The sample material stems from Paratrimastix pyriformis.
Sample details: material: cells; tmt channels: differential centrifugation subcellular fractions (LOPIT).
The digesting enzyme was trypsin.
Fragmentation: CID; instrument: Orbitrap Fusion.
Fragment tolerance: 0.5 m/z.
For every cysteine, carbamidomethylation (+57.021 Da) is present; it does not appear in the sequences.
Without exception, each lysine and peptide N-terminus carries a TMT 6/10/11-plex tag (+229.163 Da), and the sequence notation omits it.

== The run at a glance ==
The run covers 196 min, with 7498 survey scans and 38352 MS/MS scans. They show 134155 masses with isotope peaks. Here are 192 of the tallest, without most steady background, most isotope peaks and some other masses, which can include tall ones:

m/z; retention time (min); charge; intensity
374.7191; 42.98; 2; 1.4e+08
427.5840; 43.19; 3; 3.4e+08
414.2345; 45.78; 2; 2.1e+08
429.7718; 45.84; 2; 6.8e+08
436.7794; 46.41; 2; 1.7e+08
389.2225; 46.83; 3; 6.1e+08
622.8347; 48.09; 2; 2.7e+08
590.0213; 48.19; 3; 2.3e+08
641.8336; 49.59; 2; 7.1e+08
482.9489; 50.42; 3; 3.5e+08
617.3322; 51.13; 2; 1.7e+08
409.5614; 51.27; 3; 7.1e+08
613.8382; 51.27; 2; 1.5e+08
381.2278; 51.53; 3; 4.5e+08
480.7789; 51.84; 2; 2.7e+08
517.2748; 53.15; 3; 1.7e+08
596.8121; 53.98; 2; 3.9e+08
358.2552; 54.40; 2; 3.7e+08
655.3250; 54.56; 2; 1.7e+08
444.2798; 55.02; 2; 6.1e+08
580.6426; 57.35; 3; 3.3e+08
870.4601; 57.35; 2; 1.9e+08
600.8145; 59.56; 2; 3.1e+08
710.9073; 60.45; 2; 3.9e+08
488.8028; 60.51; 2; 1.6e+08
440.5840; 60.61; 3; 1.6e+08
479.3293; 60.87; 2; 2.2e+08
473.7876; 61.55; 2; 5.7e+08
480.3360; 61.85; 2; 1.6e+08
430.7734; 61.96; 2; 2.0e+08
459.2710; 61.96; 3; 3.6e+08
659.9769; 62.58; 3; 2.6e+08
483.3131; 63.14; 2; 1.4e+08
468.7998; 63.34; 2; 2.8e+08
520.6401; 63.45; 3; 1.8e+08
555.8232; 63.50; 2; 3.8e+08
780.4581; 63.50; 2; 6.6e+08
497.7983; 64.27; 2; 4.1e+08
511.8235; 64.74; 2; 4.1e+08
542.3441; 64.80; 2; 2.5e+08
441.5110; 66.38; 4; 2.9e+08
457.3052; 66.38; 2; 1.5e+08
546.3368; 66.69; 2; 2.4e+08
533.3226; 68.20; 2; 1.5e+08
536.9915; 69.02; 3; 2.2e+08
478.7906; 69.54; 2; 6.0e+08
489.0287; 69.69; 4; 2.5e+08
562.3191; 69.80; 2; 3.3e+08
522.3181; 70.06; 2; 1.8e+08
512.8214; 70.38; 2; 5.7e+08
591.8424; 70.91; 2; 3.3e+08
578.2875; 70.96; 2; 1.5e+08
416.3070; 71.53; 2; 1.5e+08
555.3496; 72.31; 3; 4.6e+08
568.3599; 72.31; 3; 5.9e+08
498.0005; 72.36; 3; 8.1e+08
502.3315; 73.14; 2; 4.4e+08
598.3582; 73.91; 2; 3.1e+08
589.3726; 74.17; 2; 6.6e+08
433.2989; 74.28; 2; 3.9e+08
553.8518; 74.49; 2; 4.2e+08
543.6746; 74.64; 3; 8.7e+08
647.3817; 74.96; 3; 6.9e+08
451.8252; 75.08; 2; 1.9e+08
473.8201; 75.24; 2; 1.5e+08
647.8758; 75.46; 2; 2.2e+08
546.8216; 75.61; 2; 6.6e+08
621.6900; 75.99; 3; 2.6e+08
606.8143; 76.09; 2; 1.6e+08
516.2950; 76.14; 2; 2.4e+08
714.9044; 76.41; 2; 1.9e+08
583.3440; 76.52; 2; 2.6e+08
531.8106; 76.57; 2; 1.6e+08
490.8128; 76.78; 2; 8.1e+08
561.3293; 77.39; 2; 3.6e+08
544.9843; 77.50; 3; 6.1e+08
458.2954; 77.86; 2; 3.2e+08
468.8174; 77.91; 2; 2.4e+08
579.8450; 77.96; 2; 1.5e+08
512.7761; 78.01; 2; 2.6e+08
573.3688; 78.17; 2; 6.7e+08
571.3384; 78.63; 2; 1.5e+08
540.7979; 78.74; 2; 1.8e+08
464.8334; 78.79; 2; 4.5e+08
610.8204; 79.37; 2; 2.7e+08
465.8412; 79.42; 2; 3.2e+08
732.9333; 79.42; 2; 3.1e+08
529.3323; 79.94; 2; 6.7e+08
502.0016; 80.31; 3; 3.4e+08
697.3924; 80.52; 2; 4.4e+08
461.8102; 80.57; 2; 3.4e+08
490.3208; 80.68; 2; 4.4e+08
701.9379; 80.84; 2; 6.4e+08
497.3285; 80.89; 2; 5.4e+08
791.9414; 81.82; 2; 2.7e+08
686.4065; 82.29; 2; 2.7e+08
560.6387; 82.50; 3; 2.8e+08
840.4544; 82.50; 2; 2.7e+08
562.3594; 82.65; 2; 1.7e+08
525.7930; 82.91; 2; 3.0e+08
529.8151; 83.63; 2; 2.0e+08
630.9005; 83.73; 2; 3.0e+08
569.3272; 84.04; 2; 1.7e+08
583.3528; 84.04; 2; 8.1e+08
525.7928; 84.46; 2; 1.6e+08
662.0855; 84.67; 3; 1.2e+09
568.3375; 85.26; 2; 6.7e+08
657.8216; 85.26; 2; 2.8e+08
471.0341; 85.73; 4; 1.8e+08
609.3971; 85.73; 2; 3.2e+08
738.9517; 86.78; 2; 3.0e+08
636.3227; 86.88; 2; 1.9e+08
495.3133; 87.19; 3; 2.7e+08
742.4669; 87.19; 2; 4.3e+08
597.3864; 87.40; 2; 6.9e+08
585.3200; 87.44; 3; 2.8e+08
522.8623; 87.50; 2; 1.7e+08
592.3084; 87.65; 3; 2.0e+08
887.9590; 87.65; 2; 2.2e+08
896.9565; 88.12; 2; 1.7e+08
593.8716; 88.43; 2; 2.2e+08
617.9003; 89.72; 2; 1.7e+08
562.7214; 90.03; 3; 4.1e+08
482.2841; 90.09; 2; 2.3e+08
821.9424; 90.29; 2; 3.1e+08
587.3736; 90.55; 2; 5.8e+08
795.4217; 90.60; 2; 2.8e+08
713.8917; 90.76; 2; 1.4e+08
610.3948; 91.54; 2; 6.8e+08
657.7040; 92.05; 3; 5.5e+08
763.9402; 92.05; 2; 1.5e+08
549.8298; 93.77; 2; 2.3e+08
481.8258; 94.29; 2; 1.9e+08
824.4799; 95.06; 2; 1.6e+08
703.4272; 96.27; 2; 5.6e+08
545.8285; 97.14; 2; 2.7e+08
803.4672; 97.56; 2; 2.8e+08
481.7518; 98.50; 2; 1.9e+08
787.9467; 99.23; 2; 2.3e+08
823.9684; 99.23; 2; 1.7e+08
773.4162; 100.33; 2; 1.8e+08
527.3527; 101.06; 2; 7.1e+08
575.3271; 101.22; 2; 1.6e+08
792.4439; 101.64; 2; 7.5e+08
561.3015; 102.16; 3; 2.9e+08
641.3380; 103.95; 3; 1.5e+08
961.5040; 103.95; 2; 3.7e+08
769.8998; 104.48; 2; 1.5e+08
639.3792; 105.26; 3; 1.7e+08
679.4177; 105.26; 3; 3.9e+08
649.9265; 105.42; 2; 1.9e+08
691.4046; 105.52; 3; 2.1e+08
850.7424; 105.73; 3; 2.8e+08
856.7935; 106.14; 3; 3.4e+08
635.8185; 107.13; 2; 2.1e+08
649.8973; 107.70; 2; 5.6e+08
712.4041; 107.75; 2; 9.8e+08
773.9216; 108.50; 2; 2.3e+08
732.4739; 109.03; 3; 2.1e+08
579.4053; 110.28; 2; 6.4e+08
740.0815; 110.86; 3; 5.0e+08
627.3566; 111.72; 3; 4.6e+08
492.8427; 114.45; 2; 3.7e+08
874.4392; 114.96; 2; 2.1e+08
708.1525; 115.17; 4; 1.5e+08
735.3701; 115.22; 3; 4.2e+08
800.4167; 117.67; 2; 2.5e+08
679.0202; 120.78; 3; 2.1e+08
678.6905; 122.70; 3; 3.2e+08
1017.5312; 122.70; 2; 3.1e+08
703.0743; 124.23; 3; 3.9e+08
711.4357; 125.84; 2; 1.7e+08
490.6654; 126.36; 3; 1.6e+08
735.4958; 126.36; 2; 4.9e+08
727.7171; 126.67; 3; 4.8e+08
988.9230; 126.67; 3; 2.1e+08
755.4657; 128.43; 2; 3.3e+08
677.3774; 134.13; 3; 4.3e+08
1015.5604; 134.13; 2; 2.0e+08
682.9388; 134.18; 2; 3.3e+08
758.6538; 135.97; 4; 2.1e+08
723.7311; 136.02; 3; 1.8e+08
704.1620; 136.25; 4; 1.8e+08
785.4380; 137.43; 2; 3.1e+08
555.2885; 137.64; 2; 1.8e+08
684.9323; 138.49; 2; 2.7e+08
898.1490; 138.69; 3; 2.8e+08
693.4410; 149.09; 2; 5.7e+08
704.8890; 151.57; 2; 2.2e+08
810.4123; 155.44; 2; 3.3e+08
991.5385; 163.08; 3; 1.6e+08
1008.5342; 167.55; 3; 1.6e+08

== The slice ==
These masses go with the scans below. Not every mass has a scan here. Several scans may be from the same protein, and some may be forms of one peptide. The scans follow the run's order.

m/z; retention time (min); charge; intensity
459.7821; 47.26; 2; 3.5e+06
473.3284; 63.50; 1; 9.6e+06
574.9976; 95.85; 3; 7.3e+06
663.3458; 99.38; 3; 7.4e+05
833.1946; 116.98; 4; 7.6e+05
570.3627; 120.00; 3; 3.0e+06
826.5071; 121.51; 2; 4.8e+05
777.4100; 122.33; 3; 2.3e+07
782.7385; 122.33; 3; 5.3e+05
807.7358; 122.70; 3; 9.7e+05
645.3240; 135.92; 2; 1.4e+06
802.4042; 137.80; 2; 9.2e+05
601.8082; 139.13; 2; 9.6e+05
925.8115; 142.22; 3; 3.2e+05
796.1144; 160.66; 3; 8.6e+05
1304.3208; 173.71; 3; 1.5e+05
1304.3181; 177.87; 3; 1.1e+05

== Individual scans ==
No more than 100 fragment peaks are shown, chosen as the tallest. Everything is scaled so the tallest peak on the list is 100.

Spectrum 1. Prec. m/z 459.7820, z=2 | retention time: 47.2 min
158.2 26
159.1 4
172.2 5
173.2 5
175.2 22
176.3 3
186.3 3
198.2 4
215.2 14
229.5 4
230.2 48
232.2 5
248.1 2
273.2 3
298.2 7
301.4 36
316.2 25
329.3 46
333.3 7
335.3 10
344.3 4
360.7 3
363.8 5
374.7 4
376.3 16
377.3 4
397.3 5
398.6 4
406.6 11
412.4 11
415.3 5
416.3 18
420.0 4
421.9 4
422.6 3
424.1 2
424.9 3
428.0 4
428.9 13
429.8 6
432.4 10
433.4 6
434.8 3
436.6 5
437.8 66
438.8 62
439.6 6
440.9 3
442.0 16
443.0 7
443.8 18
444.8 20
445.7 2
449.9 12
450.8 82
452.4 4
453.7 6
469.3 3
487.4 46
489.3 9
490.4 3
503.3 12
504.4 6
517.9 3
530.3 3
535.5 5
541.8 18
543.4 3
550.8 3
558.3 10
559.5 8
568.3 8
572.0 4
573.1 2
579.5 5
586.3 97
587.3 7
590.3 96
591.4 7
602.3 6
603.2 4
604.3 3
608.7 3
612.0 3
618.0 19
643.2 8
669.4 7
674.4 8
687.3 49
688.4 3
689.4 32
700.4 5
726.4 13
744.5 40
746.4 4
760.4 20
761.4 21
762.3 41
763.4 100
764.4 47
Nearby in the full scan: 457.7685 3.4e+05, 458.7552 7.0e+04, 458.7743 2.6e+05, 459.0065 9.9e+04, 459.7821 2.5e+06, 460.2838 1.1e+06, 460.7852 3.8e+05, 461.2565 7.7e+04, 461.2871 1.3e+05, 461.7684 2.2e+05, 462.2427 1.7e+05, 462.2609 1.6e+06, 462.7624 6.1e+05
Best hit: VSAVTGR
Probability: 99%
From: Pyruvate:ferredoxin oxidoreductase (PAPYR_5359, A0ABQ8UHW7)
Matched peaks: 158.2: y1-NH3+; 175.2: y1+; 215.2: y2-NH3+; 232.2: y2+; 301.4: a1+; 316.2: y3-NH3+; 329.3: b1+; 333.3: y3+; 415.3: y4-NH3+; 416.3: b2+; 432.4: y4+; 450.8: prec-H2O++; 469.3: b3-H2O+; 487.4: b3+; 503.3: y5+; 586.3: b4+; 587.3: b4+ M+1; 590.3: y6+; 591.4: y6+ M+1; 687.3: b5+; 688.4: b5+ M+1; 726.4: b6-H2O+; 744.5: b6+

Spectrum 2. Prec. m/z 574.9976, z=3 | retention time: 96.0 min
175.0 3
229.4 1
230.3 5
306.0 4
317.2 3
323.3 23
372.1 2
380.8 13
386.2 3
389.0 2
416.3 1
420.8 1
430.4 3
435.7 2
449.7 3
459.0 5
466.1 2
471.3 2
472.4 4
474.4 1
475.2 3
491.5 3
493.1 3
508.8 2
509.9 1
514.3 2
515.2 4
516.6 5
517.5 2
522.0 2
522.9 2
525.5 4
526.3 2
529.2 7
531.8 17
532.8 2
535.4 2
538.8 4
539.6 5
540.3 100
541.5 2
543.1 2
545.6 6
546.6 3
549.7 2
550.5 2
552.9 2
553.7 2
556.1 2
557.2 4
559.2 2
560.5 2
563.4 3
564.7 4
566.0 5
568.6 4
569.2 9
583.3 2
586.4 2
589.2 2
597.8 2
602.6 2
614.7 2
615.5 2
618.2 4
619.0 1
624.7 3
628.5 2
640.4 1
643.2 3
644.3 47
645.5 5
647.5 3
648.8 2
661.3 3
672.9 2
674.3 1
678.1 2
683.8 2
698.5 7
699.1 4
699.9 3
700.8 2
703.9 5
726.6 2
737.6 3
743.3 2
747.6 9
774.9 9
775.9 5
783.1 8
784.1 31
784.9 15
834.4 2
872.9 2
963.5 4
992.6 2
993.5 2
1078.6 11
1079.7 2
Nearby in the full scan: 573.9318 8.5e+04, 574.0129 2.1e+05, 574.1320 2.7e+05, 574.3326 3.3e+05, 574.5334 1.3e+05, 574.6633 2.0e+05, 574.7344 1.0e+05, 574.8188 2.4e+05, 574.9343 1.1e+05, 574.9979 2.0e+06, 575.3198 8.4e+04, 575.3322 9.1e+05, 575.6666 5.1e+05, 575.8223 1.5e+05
Best hit: SLVDW[Trp->Kynurenin]EDIKR
Probability: 90%
From: Pyruvate:ferredoxin oxidoreductase (PAPYR_5359, A0ABQ8UHW7)
Matched peaks: 175.0: y1+; 317.2: b1+; 323.3: y3++; 380.8: y4++; 430.4: b2+; 540.3: y6++; 569.2: prec-H2O+++; 644.3: b4+; 647.5: y8++; 703.9: y9++; 774.9: b9++; 834.4: b5+; 963.5: b6+; 1078.6: b7+

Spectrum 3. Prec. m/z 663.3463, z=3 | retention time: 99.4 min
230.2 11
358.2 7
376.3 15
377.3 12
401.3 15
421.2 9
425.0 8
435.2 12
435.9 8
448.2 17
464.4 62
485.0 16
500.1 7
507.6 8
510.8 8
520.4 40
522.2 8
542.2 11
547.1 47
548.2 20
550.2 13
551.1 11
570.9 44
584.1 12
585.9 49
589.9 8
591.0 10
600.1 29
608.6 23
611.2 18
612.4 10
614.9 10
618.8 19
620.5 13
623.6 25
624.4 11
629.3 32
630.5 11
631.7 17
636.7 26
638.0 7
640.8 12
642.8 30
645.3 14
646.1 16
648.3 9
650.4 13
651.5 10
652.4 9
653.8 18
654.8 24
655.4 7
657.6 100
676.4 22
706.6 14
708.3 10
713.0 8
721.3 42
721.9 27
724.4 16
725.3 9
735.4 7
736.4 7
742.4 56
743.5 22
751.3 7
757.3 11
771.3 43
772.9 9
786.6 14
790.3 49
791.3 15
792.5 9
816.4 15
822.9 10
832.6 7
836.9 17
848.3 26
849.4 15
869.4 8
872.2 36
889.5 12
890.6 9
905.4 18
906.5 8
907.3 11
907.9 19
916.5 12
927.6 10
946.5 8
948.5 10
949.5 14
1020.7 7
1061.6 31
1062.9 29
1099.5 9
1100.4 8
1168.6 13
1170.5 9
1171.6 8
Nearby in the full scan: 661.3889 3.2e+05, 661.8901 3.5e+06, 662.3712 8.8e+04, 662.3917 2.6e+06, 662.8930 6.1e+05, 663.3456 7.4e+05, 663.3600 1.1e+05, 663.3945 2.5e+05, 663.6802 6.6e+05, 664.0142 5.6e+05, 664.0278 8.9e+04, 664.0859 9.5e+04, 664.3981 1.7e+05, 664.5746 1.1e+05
Best hit: QALSIFGDHQDVMAAR
Probability: 99%
From: Pyruvate:ferredoxin oxidoreductase (PAPYR_5359, A0ABQ8UHW7)
Matched peaks: 358.2: b1+; 448.2: y4+; 464.4: y8++; 520.4: y14+++; 542.2: b3+; 547.1: y5+; 548.2: y5+ M+1; 550.2: y10++; 611.2: b4-H2O+; 623.6: y11++; 629.3: b4+; 630.5: b4+ M+1; 645.3: y6-NH3+; 657.6: prec-H2O+++; 721.3: b11++; 742.4: b5+; 743.5: b5+ M+1; 771.3: b12++; 790.3: y7+; 791.3: y7+ M+1; 872.2: b14++; 889.5: b6+; 907.9: b15++; 946.5: b7+; 1061.6: b8+; 1099.5: y10+; 1100.4: y10+ M+1

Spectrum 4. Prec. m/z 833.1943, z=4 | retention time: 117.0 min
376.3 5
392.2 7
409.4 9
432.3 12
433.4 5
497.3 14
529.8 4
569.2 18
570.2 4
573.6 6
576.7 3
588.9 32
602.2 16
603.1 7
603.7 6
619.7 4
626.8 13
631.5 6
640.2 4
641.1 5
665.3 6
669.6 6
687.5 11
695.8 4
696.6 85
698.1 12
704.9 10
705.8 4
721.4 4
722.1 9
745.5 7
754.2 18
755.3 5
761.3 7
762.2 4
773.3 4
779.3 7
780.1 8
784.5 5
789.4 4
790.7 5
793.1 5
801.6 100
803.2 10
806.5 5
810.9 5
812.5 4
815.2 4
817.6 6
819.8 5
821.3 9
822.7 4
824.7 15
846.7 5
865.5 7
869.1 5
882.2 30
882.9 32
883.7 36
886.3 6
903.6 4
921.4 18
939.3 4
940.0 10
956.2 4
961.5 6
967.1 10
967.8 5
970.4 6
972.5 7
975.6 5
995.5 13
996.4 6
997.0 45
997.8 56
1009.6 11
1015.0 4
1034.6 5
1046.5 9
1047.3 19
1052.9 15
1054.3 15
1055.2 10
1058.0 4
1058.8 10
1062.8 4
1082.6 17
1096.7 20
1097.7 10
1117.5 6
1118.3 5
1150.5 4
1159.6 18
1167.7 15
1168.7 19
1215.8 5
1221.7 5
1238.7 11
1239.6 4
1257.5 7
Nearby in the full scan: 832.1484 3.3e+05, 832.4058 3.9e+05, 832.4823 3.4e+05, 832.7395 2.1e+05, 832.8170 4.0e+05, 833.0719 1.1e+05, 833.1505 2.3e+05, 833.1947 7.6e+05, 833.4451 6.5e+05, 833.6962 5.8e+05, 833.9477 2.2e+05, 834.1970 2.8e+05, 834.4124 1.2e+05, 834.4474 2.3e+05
Best hit: TKEPGSFGEPLYLDVAATIQNAHQQ[Deamidated]R
Probability: 50%
Close rivals: TKEPGSFGEPLYLDVAATIQNAHQ[Deamidated]QR, 45%
The doubt is over which residue is modified.
From: Pyruvate:ferredoxin oxidoreductase (PAPYR_5359, A0ABQ8UHW7)
Matched peaks (first sequence): 409.4: b3++; 432.3: y3+; 569.2: y4+; 570.2: y4+ M+1; 640.2: y5+; 696.6: b9++; 754.2: y6+; 755.3: y6+ M+1; 801.6: b11++; 817.6: b3+; 882.2: y7+; 882.9: b12++; 921.4: y16++; 940.0: b13++; 967.1: b23+++; 995.5: y8+; 996.4: y8+ M+1; 997.0: b14++; 1034.6: y18++; 1046.5: b15++; 1058.8: b6+; 1082.6: b16++; 1096.7: y9+; 1097.7: y9+ M+1; 1167.7: y10+; 1238.7: y11+; 1239.6: y11+ M+1

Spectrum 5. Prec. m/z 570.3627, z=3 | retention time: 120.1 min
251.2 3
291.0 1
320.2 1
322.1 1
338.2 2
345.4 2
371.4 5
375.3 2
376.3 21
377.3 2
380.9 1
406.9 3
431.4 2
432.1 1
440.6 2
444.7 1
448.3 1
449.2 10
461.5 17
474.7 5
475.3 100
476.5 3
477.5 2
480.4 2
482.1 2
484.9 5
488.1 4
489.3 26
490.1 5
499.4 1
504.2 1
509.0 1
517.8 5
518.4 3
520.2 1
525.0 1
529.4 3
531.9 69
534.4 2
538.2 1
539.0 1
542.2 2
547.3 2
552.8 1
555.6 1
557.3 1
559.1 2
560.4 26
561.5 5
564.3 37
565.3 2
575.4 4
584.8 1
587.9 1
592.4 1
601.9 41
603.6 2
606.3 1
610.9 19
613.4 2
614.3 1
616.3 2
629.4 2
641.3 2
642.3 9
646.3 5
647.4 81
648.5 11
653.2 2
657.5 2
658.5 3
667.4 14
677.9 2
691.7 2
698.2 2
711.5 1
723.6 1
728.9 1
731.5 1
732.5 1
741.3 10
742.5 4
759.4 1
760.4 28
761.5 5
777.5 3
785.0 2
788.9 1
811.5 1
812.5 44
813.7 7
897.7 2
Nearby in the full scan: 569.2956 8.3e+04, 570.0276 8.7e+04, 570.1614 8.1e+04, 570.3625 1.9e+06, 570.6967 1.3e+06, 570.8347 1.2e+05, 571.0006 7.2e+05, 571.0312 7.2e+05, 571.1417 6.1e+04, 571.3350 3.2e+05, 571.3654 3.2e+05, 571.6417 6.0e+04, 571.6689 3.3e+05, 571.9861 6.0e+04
Best hit: DLALVAHLSALK
Probability: 99%
From: Pyruvate:ferredoxin oxidoreductase (PAPYR_5359, A0ABQ8UHW7)
Matched peaks: 376.3: y1+; 377.3: y1+ M+1; 406.9: b6++; 449.2: y6++; 475.3: b7++; 484.9: y7++; 489.3: y2+; 490.1: y2+ M+1; 529.4: b3+; 531.9: b8++; 560.4: y3+; 561.5: y3+ M+1; 564.3: prec-H2O+++; 575.4: b9++; 601.9: b10-H2O++; 610.9: b10++; 642.3: b4+; 647.4: y4+; 648.5: y4+ M+1; 667.4: b11++; 741.3: b5+; 760.4: y5+; 761.5: y5+ M+1; 812.5: b6+; 813.7: b6+ M+1; 897.7: y6+

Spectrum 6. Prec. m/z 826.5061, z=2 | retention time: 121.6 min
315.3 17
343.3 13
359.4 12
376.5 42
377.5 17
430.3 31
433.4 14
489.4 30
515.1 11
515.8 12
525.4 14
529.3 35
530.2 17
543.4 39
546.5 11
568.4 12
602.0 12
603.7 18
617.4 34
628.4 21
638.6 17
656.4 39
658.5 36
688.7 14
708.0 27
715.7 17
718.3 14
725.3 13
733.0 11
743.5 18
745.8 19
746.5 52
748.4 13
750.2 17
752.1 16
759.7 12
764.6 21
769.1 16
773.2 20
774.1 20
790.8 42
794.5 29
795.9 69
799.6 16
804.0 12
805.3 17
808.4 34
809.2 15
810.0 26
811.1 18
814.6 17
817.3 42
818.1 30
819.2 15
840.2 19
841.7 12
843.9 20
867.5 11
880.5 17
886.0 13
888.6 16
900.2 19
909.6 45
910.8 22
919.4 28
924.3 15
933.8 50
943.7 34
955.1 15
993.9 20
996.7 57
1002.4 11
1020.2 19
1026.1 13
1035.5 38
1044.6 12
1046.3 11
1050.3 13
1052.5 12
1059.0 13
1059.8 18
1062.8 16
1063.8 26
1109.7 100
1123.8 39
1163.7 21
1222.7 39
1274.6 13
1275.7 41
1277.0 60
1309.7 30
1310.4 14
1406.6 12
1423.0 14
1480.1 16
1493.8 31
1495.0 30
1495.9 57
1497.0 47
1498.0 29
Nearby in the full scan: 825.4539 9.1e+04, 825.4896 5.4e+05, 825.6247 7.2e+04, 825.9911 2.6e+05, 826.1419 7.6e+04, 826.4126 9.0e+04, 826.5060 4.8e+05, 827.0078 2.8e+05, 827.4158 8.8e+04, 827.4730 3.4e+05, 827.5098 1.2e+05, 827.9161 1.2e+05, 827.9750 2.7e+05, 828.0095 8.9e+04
Best hit: ISILSYEQIK
Probability: 99%
From: Pyruvate:ferredoxin oxidoreductase (PAPYR_5359, A0ABQ8UHW7)
Matched peaks: 315.3: a1+; 343.3: b1+; 359.4: y1-NH3+; 376.5: y1+; 430.3: b2+; 489.4: y2+; 525.4: b3-H2O+; 543.4: b3+; 617.4: y3+; 628.4: a4+; 638.6: b4-H2O+; 656.4: b4+; 743.5: b5+; 746.5: y4+; 817.3: prec-H2O++; 888.6: b6-H2O+; 909.6: y5+; 996.7: y6+; 1035.5: b7+; 1109.7: y7+; 1163.7: b8+; 1222.7: y8+; 1309.7: y9+

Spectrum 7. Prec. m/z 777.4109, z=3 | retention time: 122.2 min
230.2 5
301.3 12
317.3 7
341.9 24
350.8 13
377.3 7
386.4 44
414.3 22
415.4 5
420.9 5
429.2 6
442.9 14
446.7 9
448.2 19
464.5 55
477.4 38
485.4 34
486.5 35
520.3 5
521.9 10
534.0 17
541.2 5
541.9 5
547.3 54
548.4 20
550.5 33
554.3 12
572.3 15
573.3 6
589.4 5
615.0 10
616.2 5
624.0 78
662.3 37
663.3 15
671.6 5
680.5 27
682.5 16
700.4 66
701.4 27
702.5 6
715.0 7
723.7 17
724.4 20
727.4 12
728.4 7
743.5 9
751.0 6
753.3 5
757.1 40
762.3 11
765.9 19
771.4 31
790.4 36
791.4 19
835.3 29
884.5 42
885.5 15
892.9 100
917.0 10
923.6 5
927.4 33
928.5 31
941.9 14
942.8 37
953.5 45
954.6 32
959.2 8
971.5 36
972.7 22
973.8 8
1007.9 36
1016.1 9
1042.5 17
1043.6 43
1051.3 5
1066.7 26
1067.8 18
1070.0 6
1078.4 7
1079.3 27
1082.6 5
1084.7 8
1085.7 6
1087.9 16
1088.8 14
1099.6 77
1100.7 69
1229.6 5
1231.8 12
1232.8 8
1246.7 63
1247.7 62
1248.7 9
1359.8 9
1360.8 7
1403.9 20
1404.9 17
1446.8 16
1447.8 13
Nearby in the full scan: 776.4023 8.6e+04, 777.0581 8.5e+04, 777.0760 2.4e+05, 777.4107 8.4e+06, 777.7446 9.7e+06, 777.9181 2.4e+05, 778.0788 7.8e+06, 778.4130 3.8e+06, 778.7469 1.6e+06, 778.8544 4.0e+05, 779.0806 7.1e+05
Relative to scan 3, the neutral mass is about 342.19 Da heavier. Recurring here: scan 3's y4+, y5+, y7+, y8++, y10+, y10++ and y11++. Moved by the same mass: that scan's b1+ to 700.4 (b5+ here), b3+ to 884.5 (b7+ here), b4+ to 971.5 (b8+ here), b5+ to 1084.7 (b9+ here), b6+ to 1231.8 (b10+ here).
Best hit: AIASQALSIFGDHQDVMAAR
Probability: 99%
From: Pyruvate:ferredoxin oxidoreductase (PAPYR_5359, A0ABQ8UHW7)
Matched peaks: 301.3: b1+; 414.3: b2+; 415.4: b2+ M+1; 442.9: b7++; 448.2: y4+; 464.5: y8++; 485.4: b3+; 521.9: y9++; 541.2: y10-H2O++; 547.3: y5+; 548.4: y5+ M+1; 550.5: y10++; 554.3: b4-H2O+; 572.3: b4+; 573.3: b4+ M+1; 624.0: y11++; 662.3: y6+; 663.3: y6+ M+1; 680.5: y12++; 700.4: b5+; 701.4: b5+ M+1; 723.7: y13++; 753.3: b6-H2O+; 790.4: y7+; 791.4: y7+ M+1; 835.3: b14++; 884.5: b7+; 885.5: b7+ M+1; 892.9: b15++; 923.6: y17++; 927.4: y8+; 941.9: b16++; 953.5: b8-H2O+; 954.6: b8-H2O+ M+1; 959.2: y18++; 971.5: b8+; 972.7: b8+ M+1; 1007.9: b17++; 1042.5: y9+; 1066.7: b9-H2O+; 1067.8: b9-H2O+ M+1; 1078.4: b19++; 1084.7: b9+; 1085.7: b9+ M+1; 1099.6: y10+; 1229.6: y11-NH3+; 1231.8: b10+; 1232.8: b10+ M+1; 1246.7: y11+; 1403.9: b12+; 1404.9: b12+ M+1; 1446.8: y13+; 1447.8: y13+ M+1

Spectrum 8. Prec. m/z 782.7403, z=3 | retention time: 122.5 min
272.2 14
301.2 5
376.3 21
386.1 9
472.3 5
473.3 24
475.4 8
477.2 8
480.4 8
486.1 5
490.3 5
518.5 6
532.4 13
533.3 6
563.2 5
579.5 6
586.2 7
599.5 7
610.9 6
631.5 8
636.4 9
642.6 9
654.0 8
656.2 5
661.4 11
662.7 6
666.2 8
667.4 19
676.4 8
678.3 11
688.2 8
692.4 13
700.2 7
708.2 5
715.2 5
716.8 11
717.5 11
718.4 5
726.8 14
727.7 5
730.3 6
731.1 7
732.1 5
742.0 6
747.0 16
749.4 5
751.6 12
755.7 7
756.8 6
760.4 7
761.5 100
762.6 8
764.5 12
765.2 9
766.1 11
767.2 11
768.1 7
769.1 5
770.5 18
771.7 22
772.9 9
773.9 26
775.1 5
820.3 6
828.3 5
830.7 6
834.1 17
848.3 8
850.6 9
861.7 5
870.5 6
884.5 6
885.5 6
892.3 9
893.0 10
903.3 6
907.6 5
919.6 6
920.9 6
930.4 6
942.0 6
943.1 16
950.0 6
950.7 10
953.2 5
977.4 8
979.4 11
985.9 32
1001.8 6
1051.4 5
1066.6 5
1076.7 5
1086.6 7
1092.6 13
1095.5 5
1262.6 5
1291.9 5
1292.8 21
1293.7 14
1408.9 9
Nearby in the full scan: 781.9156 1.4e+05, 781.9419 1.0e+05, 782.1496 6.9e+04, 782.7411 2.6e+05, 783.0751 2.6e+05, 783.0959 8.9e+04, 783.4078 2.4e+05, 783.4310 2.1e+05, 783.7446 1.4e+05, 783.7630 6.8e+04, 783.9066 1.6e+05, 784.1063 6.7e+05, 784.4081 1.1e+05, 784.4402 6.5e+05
Relative to scan 7, the neutral mass is about 15.99 Da heavier. Recurring here: that scan's b1+, b5+, b7+ and b16++. Shifted by that mass, divided by the ion's charge: scan 7's b19++ to 1086.6, y5+ to 563.2, y6+ to 678.3, y11+ to 1262.6.
Best hit: AIASQALSIFGDHQDVM[Oxidation]AAR
Probability: 99%
From: Pyruvate:ferredoxin oxidoreductase (PAPYR_5359, A0ABQ8UHW7)
Matched peaks: 301.2: b1+; 563.2: y5+; 678.3: y6+; 700.2: b5+; 884.5: b7+; 892.3: b15++; 942.0: b16++; 1066.6: b9-H2O+; 1086.6: b19++; 1262.6: y11+

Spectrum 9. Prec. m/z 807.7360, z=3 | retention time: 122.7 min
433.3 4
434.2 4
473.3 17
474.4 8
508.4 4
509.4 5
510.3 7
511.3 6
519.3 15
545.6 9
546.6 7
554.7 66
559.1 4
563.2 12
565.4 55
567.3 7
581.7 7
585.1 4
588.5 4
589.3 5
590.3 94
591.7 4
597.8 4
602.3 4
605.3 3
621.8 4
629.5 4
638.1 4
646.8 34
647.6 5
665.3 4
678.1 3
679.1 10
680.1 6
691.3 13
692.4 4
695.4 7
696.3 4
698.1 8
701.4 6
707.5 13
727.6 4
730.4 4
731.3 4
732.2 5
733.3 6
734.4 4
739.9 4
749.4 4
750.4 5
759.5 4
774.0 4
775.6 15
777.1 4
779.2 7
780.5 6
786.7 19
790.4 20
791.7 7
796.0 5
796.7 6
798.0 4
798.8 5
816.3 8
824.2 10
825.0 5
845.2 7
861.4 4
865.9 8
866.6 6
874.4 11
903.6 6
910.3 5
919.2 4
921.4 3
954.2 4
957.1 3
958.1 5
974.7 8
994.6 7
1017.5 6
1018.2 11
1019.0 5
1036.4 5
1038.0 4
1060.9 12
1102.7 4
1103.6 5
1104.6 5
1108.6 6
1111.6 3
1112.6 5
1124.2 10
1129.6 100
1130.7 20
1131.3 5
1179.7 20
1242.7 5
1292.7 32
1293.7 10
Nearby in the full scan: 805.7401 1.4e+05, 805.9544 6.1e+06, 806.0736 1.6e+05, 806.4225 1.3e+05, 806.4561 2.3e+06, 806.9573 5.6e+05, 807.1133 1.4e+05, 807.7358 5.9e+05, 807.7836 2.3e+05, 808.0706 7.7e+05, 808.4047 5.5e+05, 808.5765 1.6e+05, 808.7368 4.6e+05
Best hit: EASNNEYAALPEIVQEQMR
Probability: 99%
From: Pyruvate:ferredoxin oxidoreductase (PAPYR_5359, A0ABQ8UHW7)
Matched peaks: 434.2: y3+; 519.3: b7++; 554.7: b8++; 563.2: y4+; 565.4: y9++; 590.3: b9++; 646.8: b10++; 691.3: y5+; 692.4: y5+ M+1; 790.4: y6+; 874.4: b6+; 903.6: y7+; 1108.6: b8+; 1124.2: b18++; 1129.6: y9+; 1130.7: y9+ M+1; 1179.7: b9+; 1242.7: y10+; 1292.7: b10+; 1293.7: b10+ M+1

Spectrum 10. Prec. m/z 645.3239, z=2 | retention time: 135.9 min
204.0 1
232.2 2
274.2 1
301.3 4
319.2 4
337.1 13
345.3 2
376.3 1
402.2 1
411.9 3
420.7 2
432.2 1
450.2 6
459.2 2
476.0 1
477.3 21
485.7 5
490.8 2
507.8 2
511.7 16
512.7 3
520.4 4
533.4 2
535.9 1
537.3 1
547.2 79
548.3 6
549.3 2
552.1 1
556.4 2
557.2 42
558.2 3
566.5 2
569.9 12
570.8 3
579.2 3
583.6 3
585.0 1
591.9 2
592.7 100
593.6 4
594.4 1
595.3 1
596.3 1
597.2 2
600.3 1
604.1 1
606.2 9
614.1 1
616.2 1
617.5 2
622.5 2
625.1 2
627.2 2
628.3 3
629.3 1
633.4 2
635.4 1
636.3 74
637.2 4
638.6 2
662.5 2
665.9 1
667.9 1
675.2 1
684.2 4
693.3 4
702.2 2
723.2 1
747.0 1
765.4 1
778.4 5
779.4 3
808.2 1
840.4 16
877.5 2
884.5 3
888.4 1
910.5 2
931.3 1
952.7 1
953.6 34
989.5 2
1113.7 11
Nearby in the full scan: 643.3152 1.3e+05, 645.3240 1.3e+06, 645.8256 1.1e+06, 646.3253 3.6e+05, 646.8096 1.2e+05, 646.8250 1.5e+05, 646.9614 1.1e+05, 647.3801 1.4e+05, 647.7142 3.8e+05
Best hit: ATGFSFLCAS
Probability: 99%
From: Pyruvate:ferredoxin oxidoreductase (PAPYR_5359, A0ABQ8UHW7)
Matched peaks: 301.3: b1+; 319.2: y3-H2O+; 337.1: y3+; 450.2: y4+; 579.2: y5-H2O+; 597.2: y5+; 606.2: b4+; 636.3: prec-H2O++; 684.2: y6+; 693.3: b5+; 840.4: b6+; 953.6: b7+; 1113.7: b8+

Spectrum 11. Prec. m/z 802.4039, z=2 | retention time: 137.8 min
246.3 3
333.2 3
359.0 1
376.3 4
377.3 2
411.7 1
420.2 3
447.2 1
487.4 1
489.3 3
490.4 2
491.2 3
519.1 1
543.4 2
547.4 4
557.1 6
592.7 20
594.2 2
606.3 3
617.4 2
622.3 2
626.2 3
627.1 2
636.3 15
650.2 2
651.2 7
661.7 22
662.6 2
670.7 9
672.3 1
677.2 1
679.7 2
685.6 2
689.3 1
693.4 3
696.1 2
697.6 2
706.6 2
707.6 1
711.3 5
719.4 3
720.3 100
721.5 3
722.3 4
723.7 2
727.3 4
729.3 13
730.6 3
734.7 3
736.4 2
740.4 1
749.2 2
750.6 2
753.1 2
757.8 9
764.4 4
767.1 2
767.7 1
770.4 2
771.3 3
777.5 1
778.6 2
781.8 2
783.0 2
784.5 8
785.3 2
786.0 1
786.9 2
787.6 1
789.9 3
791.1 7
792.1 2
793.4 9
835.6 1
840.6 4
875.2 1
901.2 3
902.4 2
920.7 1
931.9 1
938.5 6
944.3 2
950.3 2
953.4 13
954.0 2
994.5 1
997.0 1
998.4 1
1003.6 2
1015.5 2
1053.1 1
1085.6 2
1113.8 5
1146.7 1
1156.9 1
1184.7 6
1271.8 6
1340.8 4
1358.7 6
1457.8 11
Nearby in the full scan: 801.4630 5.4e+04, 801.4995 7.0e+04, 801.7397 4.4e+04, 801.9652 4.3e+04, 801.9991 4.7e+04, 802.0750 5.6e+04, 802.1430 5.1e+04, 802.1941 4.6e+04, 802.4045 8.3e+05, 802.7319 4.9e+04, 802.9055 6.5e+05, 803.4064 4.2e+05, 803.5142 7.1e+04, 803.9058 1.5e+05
Relative to scan 10, this peptide measures about 314.16 Da heavier. Shared peaks include scan 10's b4+, b5+, b6+, b7+ and b8+. Shifted by that mass: that scan's y3+ to 651.2 (y6+ here), y4+ to 764.4 (y7+ here).
Best hit: ATGFSFLCASSVQ
Probability: 99%
From: Pyruvate:ferredoxin oxidoreductase (PAPYR_5359, A0ABQ8UHW7)
Matched peaks: 246.3: y2+; 333.2: y3+; 420.2: y4+; 491.2: y5+; 606.3: b4+; 651.2: y6+; 693.4: b5+; 764.4: y7+; 793.4: prec-H2O++; 840.6: b6+; 953.4: b7+; 1113.8: b8+; 1271.8: b10+; 1340.8: b11-H2O+; 1358.7: b11+; 1457.8: b12+

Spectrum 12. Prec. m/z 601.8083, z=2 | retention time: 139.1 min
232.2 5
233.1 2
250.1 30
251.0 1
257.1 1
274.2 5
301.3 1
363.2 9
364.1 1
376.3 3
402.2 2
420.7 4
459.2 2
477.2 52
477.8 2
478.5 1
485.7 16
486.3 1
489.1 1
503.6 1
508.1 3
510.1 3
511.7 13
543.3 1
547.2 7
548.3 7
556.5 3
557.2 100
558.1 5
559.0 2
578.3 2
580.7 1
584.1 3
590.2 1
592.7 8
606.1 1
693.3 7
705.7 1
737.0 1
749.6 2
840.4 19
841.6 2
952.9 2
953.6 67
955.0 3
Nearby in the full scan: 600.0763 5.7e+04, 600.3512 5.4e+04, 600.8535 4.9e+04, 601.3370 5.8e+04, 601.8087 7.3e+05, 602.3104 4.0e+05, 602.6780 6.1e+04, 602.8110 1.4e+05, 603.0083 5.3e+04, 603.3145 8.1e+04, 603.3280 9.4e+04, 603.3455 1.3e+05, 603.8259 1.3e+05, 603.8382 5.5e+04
Against scan 10, the neutral mass is about 87.03 Da lighter. Recurring here: that scan's b5+, b6+ and b7+. Moved by the same mass: that scan's y3+ to 250.1 (y2+ here), y4+ to 363.2 (y3+ here), y5+ to 510.1 (y4+ here).
Best hit: ATGFSFLCA
Probability: 99%
From: Pyruvate:ferredoxin oxidoreductase (PAPYR_5359, A0ABQ8UHW7)
Matched peaks: 232.2: y2-H2O+; 250.1: y2+; 363.2: y3+; 364.1: y3+ M+1; 459.2: b3+; 510.1: y4+; 578.3: a4+; 592.7: prec-H2O++; 693.3: b5+; 840.4: b6+; 841.6: b6+ M+1; 953.6: b7+

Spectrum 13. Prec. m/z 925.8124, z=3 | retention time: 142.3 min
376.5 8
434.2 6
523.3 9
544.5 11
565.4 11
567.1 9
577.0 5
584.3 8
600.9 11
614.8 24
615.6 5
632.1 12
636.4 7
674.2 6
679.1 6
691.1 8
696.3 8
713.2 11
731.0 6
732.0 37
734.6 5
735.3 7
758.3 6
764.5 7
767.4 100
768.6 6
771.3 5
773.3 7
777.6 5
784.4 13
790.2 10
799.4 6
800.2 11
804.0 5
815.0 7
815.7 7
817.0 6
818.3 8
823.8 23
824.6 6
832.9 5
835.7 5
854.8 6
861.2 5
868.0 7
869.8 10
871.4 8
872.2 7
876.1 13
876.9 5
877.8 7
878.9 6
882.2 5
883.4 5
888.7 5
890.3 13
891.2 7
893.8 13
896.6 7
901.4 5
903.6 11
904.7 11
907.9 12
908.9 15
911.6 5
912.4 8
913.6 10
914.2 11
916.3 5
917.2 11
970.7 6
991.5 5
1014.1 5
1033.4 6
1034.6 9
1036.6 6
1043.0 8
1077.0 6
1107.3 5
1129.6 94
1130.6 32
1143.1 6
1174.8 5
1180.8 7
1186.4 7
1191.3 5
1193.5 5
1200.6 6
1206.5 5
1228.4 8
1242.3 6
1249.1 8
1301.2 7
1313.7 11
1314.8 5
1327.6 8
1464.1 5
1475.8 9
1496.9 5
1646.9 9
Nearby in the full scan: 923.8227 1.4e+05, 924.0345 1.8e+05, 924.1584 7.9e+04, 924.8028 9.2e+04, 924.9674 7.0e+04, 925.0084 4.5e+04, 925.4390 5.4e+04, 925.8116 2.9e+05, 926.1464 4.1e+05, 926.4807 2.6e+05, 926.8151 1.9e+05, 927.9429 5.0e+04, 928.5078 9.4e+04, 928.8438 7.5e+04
Compared with scan 9, the neutral mass is about 354.23 Da heavier. The peaks in common include that scan's y3+, y5+, y6+, y7+, y9+ and y9++. Moved by the same mass, divided by the ion's charge: that scan's b6+ to 1228.4 (b9+ here), b8++ to 732.0 (b11++ here), b9++ to 767.4 (b12++ here), b10+ to 1646.9 (b13+ here), b10++ to 823.8 (b13++ here).
Best hit: QLLEASNNEYAALPEIVQEQMR
Probability: 99%
From: Pyruvate:ferredoxin oxidoreductase (PAPYR_5359, A0ABQ8UHW7)
Matched peaks: 434.2: y3+; 565.4: y9++; 584.3: b3+; 614.8: b9++; 691.1: y5+; 713.2: b4+; 732.0: b11++; 767.4: b12++; 773.3: y6-NH3+; 784.4: b5+; 790.2: y6+; 823.8: b13++; 871.4: b6+; 903.6: y7+; 1043.0: b17++; 1129.6: y9+; 1130.6: y9+ M+1; 1228.4: b9+; 1301.2: b21++; 1313.7: y11+; 1314.8: y11+ M+1; 1646.9: b13+

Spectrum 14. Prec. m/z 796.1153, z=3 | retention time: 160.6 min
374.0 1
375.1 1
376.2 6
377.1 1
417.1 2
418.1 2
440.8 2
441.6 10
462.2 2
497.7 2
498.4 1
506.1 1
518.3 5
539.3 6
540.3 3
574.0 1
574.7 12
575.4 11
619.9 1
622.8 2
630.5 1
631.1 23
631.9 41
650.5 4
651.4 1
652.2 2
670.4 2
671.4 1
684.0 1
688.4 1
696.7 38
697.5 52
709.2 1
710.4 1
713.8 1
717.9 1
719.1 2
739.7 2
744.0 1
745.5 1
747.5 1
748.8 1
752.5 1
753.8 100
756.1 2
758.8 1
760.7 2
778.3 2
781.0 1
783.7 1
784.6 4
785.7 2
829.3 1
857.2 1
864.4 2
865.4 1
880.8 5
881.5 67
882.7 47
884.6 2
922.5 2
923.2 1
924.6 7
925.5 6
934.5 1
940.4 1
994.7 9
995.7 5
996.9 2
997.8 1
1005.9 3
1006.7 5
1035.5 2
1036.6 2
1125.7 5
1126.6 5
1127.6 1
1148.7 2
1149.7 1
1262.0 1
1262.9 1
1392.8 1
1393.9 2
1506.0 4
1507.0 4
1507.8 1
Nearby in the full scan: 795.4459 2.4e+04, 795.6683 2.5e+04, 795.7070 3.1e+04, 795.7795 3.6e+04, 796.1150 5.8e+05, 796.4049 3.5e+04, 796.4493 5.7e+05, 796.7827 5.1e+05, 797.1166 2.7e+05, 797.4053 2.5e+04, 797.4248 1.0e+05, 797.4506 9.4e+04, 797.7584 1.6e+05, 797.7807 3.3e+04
Best hit: TFTASQGLLLMIPNMYK
Probability: 99%
From: Pyruvate:ferredoxin oxidoreductase (PAPYR_5359, A0ABQ8UHW7)
Matched peaks: 376.2: y1+; 377.1: y1+ M+1; 441.6: y5++; 518.3: b8++; 539.3: y2+; 540.3: y2+ M+1; 574.7: b9++; 631.1: b10++; 650.5: b4+; 651.4: b4+ M+1; 670.4: y3+; 696.7: b11++; 753.8: b12++; 784.6: y4+; 785.7: y4+ M+1; 881.5: y5+; 882.7: y5+ M+1; 922.5: b7+; 924.6: b15++; 994.7: y6+; 995.7: y6+ M+1; 1125.7: y7+; 1506.0: b12+; 1507.0: b12+ M+1

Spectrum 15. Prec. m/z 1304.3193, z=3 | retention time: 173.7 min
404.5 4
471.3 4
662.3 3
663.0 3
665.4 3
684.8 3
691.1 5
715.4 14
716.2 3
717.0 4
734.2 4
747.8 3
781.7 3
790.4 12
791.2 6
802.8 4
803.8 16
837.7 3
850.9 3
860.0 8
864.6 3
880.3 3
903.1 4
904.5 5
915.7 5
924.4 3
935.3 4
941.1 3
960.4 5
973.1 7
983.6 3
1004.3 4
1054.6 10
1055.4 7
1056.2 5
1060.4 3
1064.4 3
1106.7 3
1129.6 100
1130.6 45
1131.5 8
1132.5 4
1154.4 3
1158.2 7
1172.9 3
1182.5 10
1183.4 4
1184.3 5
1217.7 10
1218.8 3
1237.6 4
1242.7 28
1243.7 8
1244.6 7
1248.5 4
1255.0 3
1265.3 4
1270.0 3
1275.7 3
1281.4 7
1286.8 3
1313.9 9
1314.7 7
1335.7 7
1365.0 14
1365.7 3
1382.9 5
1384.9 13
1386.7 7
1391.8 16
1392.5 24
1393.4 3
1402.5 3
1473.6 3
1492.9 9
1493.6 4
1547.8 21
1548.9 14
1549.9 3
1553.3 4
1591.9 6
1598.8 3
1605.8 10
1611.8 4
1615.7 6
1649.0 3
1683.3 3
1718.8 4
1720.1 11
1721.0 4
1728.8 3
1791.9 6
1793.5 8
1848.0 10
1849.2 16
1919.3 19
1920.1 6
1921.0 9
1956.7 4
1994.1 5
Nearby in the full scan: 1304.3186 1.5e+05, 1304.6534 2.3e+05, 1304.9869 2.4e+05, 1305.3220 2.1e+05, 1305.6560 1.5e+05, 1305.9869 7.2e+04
Compared with scan 13, the neutral mass is about 1135.52 Da heavier. Recurring here: that scan's y6+, y9+ and y11+. Shifted by that mass, divided by the ion's charge: that scan's b9++ to 1182.5 (b19++ here), b13++ to 1391.8 (b23++ here).
Best hit: GTAQQPEIYFQLLEASNN[Deamidated]EYAALPEIVQEQMR
Probability: 70%
Close rivals: GTAQQPEIYFQLLEASN[Deamidated]NEYAALPEIVQEQMR, 15%
The doubt is over which residue is modified.
From: Pyruvate:ferredoxin oxidoreductase (PAPYR_5359, A0ABQ8UHW7)
Matched peaks (first sequence): 715.4: b5+; 716.2: b5+ M+1; 790.4: y6+; 791.2: y6+ M+1; 1054.6: b8+; 1055.4: b8+ M+1; 1129.6: y9+; 1130.6: y9+ M+1; 1182.5: b19++; 1217.7: b9+; 1218.8: b9+ M+1; 1242.7: y10+; 1243.7: y10+ M+1; 1313.9: y11+; 1314.7: y11+ M+1; 1365.0: b10+; 1384.9: y12+; 1391.8: b23++; 1492.9: b11+; 1547.8: y13+; 1548.9: y13+ M+1; 1598.8: y27++; 1605.8: b12+; 1791.9: y15+; 1848.0: b14+; 1919.3: b15+; 1920.1: b15+ M+1

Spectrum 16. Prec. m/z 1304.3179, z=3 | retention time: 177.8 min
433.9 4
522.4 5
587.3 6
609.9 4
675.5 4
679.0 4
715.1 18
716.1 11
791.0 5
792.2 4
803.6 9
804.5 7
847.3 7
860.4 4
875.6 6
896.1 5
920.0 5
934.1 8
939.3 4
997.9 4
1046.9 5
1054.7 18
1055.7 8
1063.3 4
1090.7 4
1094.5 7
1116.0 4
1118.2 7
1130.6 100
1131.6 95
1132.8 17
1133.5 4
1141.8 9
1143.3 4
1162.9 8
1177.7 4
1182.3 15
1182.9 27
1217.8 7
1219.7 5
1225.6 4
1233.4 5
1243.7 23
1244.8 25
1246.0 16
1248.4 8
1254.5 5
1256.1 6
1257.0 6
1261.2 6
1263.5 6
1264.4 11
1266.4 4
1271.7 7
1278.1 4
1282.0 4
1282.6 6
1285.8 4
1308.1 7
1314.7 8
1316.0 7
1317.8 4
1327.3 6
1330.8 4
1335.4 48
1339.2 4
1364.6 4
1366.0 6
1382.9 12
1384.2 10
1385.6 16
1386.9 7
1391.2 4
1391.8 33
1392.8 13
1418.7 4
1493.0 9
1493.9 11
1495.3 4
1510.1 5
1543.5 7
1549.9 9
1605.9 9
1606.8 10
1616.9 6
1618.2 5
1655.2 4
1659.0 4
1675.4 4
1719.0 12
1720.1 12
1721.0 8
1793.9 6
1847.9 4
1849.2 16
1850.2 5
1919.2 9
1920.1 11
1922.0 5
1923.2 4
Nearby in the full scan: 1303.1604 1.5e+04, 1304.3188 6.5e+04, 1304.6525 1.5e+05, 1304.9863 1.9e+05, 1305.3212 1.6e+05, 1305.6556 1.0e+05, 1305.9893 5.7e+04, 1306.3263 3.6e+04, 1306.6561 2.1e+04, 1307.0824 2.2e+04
Best hit: GTAQQPEIYFQLLEASNNEYAALPEIVQ[Deamidated]EQMR
Probability: 55%
Close rivals: GTAQQPEIYFQLLEASNNEYAALPEIVQEQ[Deamidated]MR, 35%
The doubt is over which residue is modified.
From: Pyruvate:ferredoxin oxidoreductase (PAPYR_5359, A0ABQ8UHW7)
Matched peaks (first sequence): 587.3: b4+; 803.6: b12++; 1054.7: b8+; 1055.7: b8+ M+1; 1130.6: y9+; 1182.3: b19++; 1217.8: b9+; 1225.6: y10-H2O+; 1243.7: y10+; 1314.7: y11+; 1364.6: b10+; 1385.6: y12+; 1493.0: b11+; 1605.9: b12+; 1606.8: b12+ M+1; 1719.0: b13+; 1720.1: b13+ M+1; 1847.9: b14+; 1919.2: b15+; 1920.1: b15+ M+1

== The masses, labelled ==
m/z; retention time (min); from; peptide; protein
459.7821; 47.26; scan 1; VSAVTGR; Pyruvate:ferredoxin oxidoreductase (A0ABQ8UHW7)
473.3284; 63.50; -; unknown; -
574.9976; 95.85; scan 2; SLVDW[Trp->Kynurenin]EDIKR; Pyruvate:ferredoxin oxidoreductase (A0ABQ8UHW7)
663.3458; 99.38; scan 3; QALSIFGDHQDVMAAR; Pyruvate:ferredoxin oxidoreductase (A0ABQ8UHW7)
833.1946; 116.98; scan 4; TKEPGSFGEPLYLDVAATIQNAHQQ[Deamidated]R (site uncertain); Pyruvate:ferredoxin oxidoreductase (A0ABQ8UHW7)
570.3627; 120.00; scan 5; DLALVAHLSALK; Pyruvate:ferredoxin oxidoreductase (A0ABQ8UHW7)
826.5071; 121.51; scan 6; ISILSYEQIK; Pyruvate:ferredoxin oxidoreductase (A0ABQ8UHW7)
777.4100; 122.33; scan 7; AIASQALSIFGDHQDVMAAR; Pyruvate:ferredoxin oxidoreductase (A0ABQ8UHW7)
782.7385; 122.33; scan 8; AIASQALSIFGDHQDVM[Oxidation]AAR; Pyruvate:ferredoxin oxidoreductase (A0ABQ8UHW7)
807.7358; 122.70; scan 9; EASNNEYAALPEIVQEQMR; Pyruvate:ferredoxin oxidoreductase (A0ABQ8UHW7)
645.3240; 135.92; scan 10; ATGFSFLCAS; Pyruvate:ferredoxin oxidoreductase (A0ABQ8UHW7)
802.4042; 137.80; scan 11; ATGFSFLCASSVQ; Pyruvate:ferredoxin oxidoreductase (A0ABQ8UHW7)
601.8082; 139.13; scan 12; ATGFSFLCA; Pyruvate:ferredoxin oxidoreductase (A0ABQ8UHW7)
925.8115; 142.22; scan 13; QLLEASNNEYAALPEIVQEQMR; Pyruvate:ferredoxin oxidoreductase (A0ABQ8UHW7)
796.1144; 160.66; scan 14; TFTASQGLLLMIPNMYK; Pyruvate:ferredoxin oxidoreductase (A0ABQ8UHW7)
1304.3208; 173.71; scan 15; GTAQQPEIYFQLLEASNN[Deamidated]EYAALPEIVQEQMR (site uncertain); Pyruvate:ferredoxin oxidoreductase (A0ABQ8UHW7)
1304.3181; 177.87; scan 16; GTAQQPEIYFQLLEASNNEYAALPEIVQ[Deamidated]EQMR (site uncertain); Pyruvate:ferredoxin oxidoreductase (A0ABQ8UHW7)

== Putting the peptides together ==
- Scans 1, 2, 3, 4, 5, 6, 7, 8, 9, 10, 11, 12, 13, 14, 15 and 16: 14 peptides of Pyruvate:ferredoxin oxidoreductase (PAPYR_5359, A0ABQ8UHW7). These scans cover residues 82-98, 114-146, 150-161, 182-201, 216-247, 249-255 and 329-354 of its 1200 residues.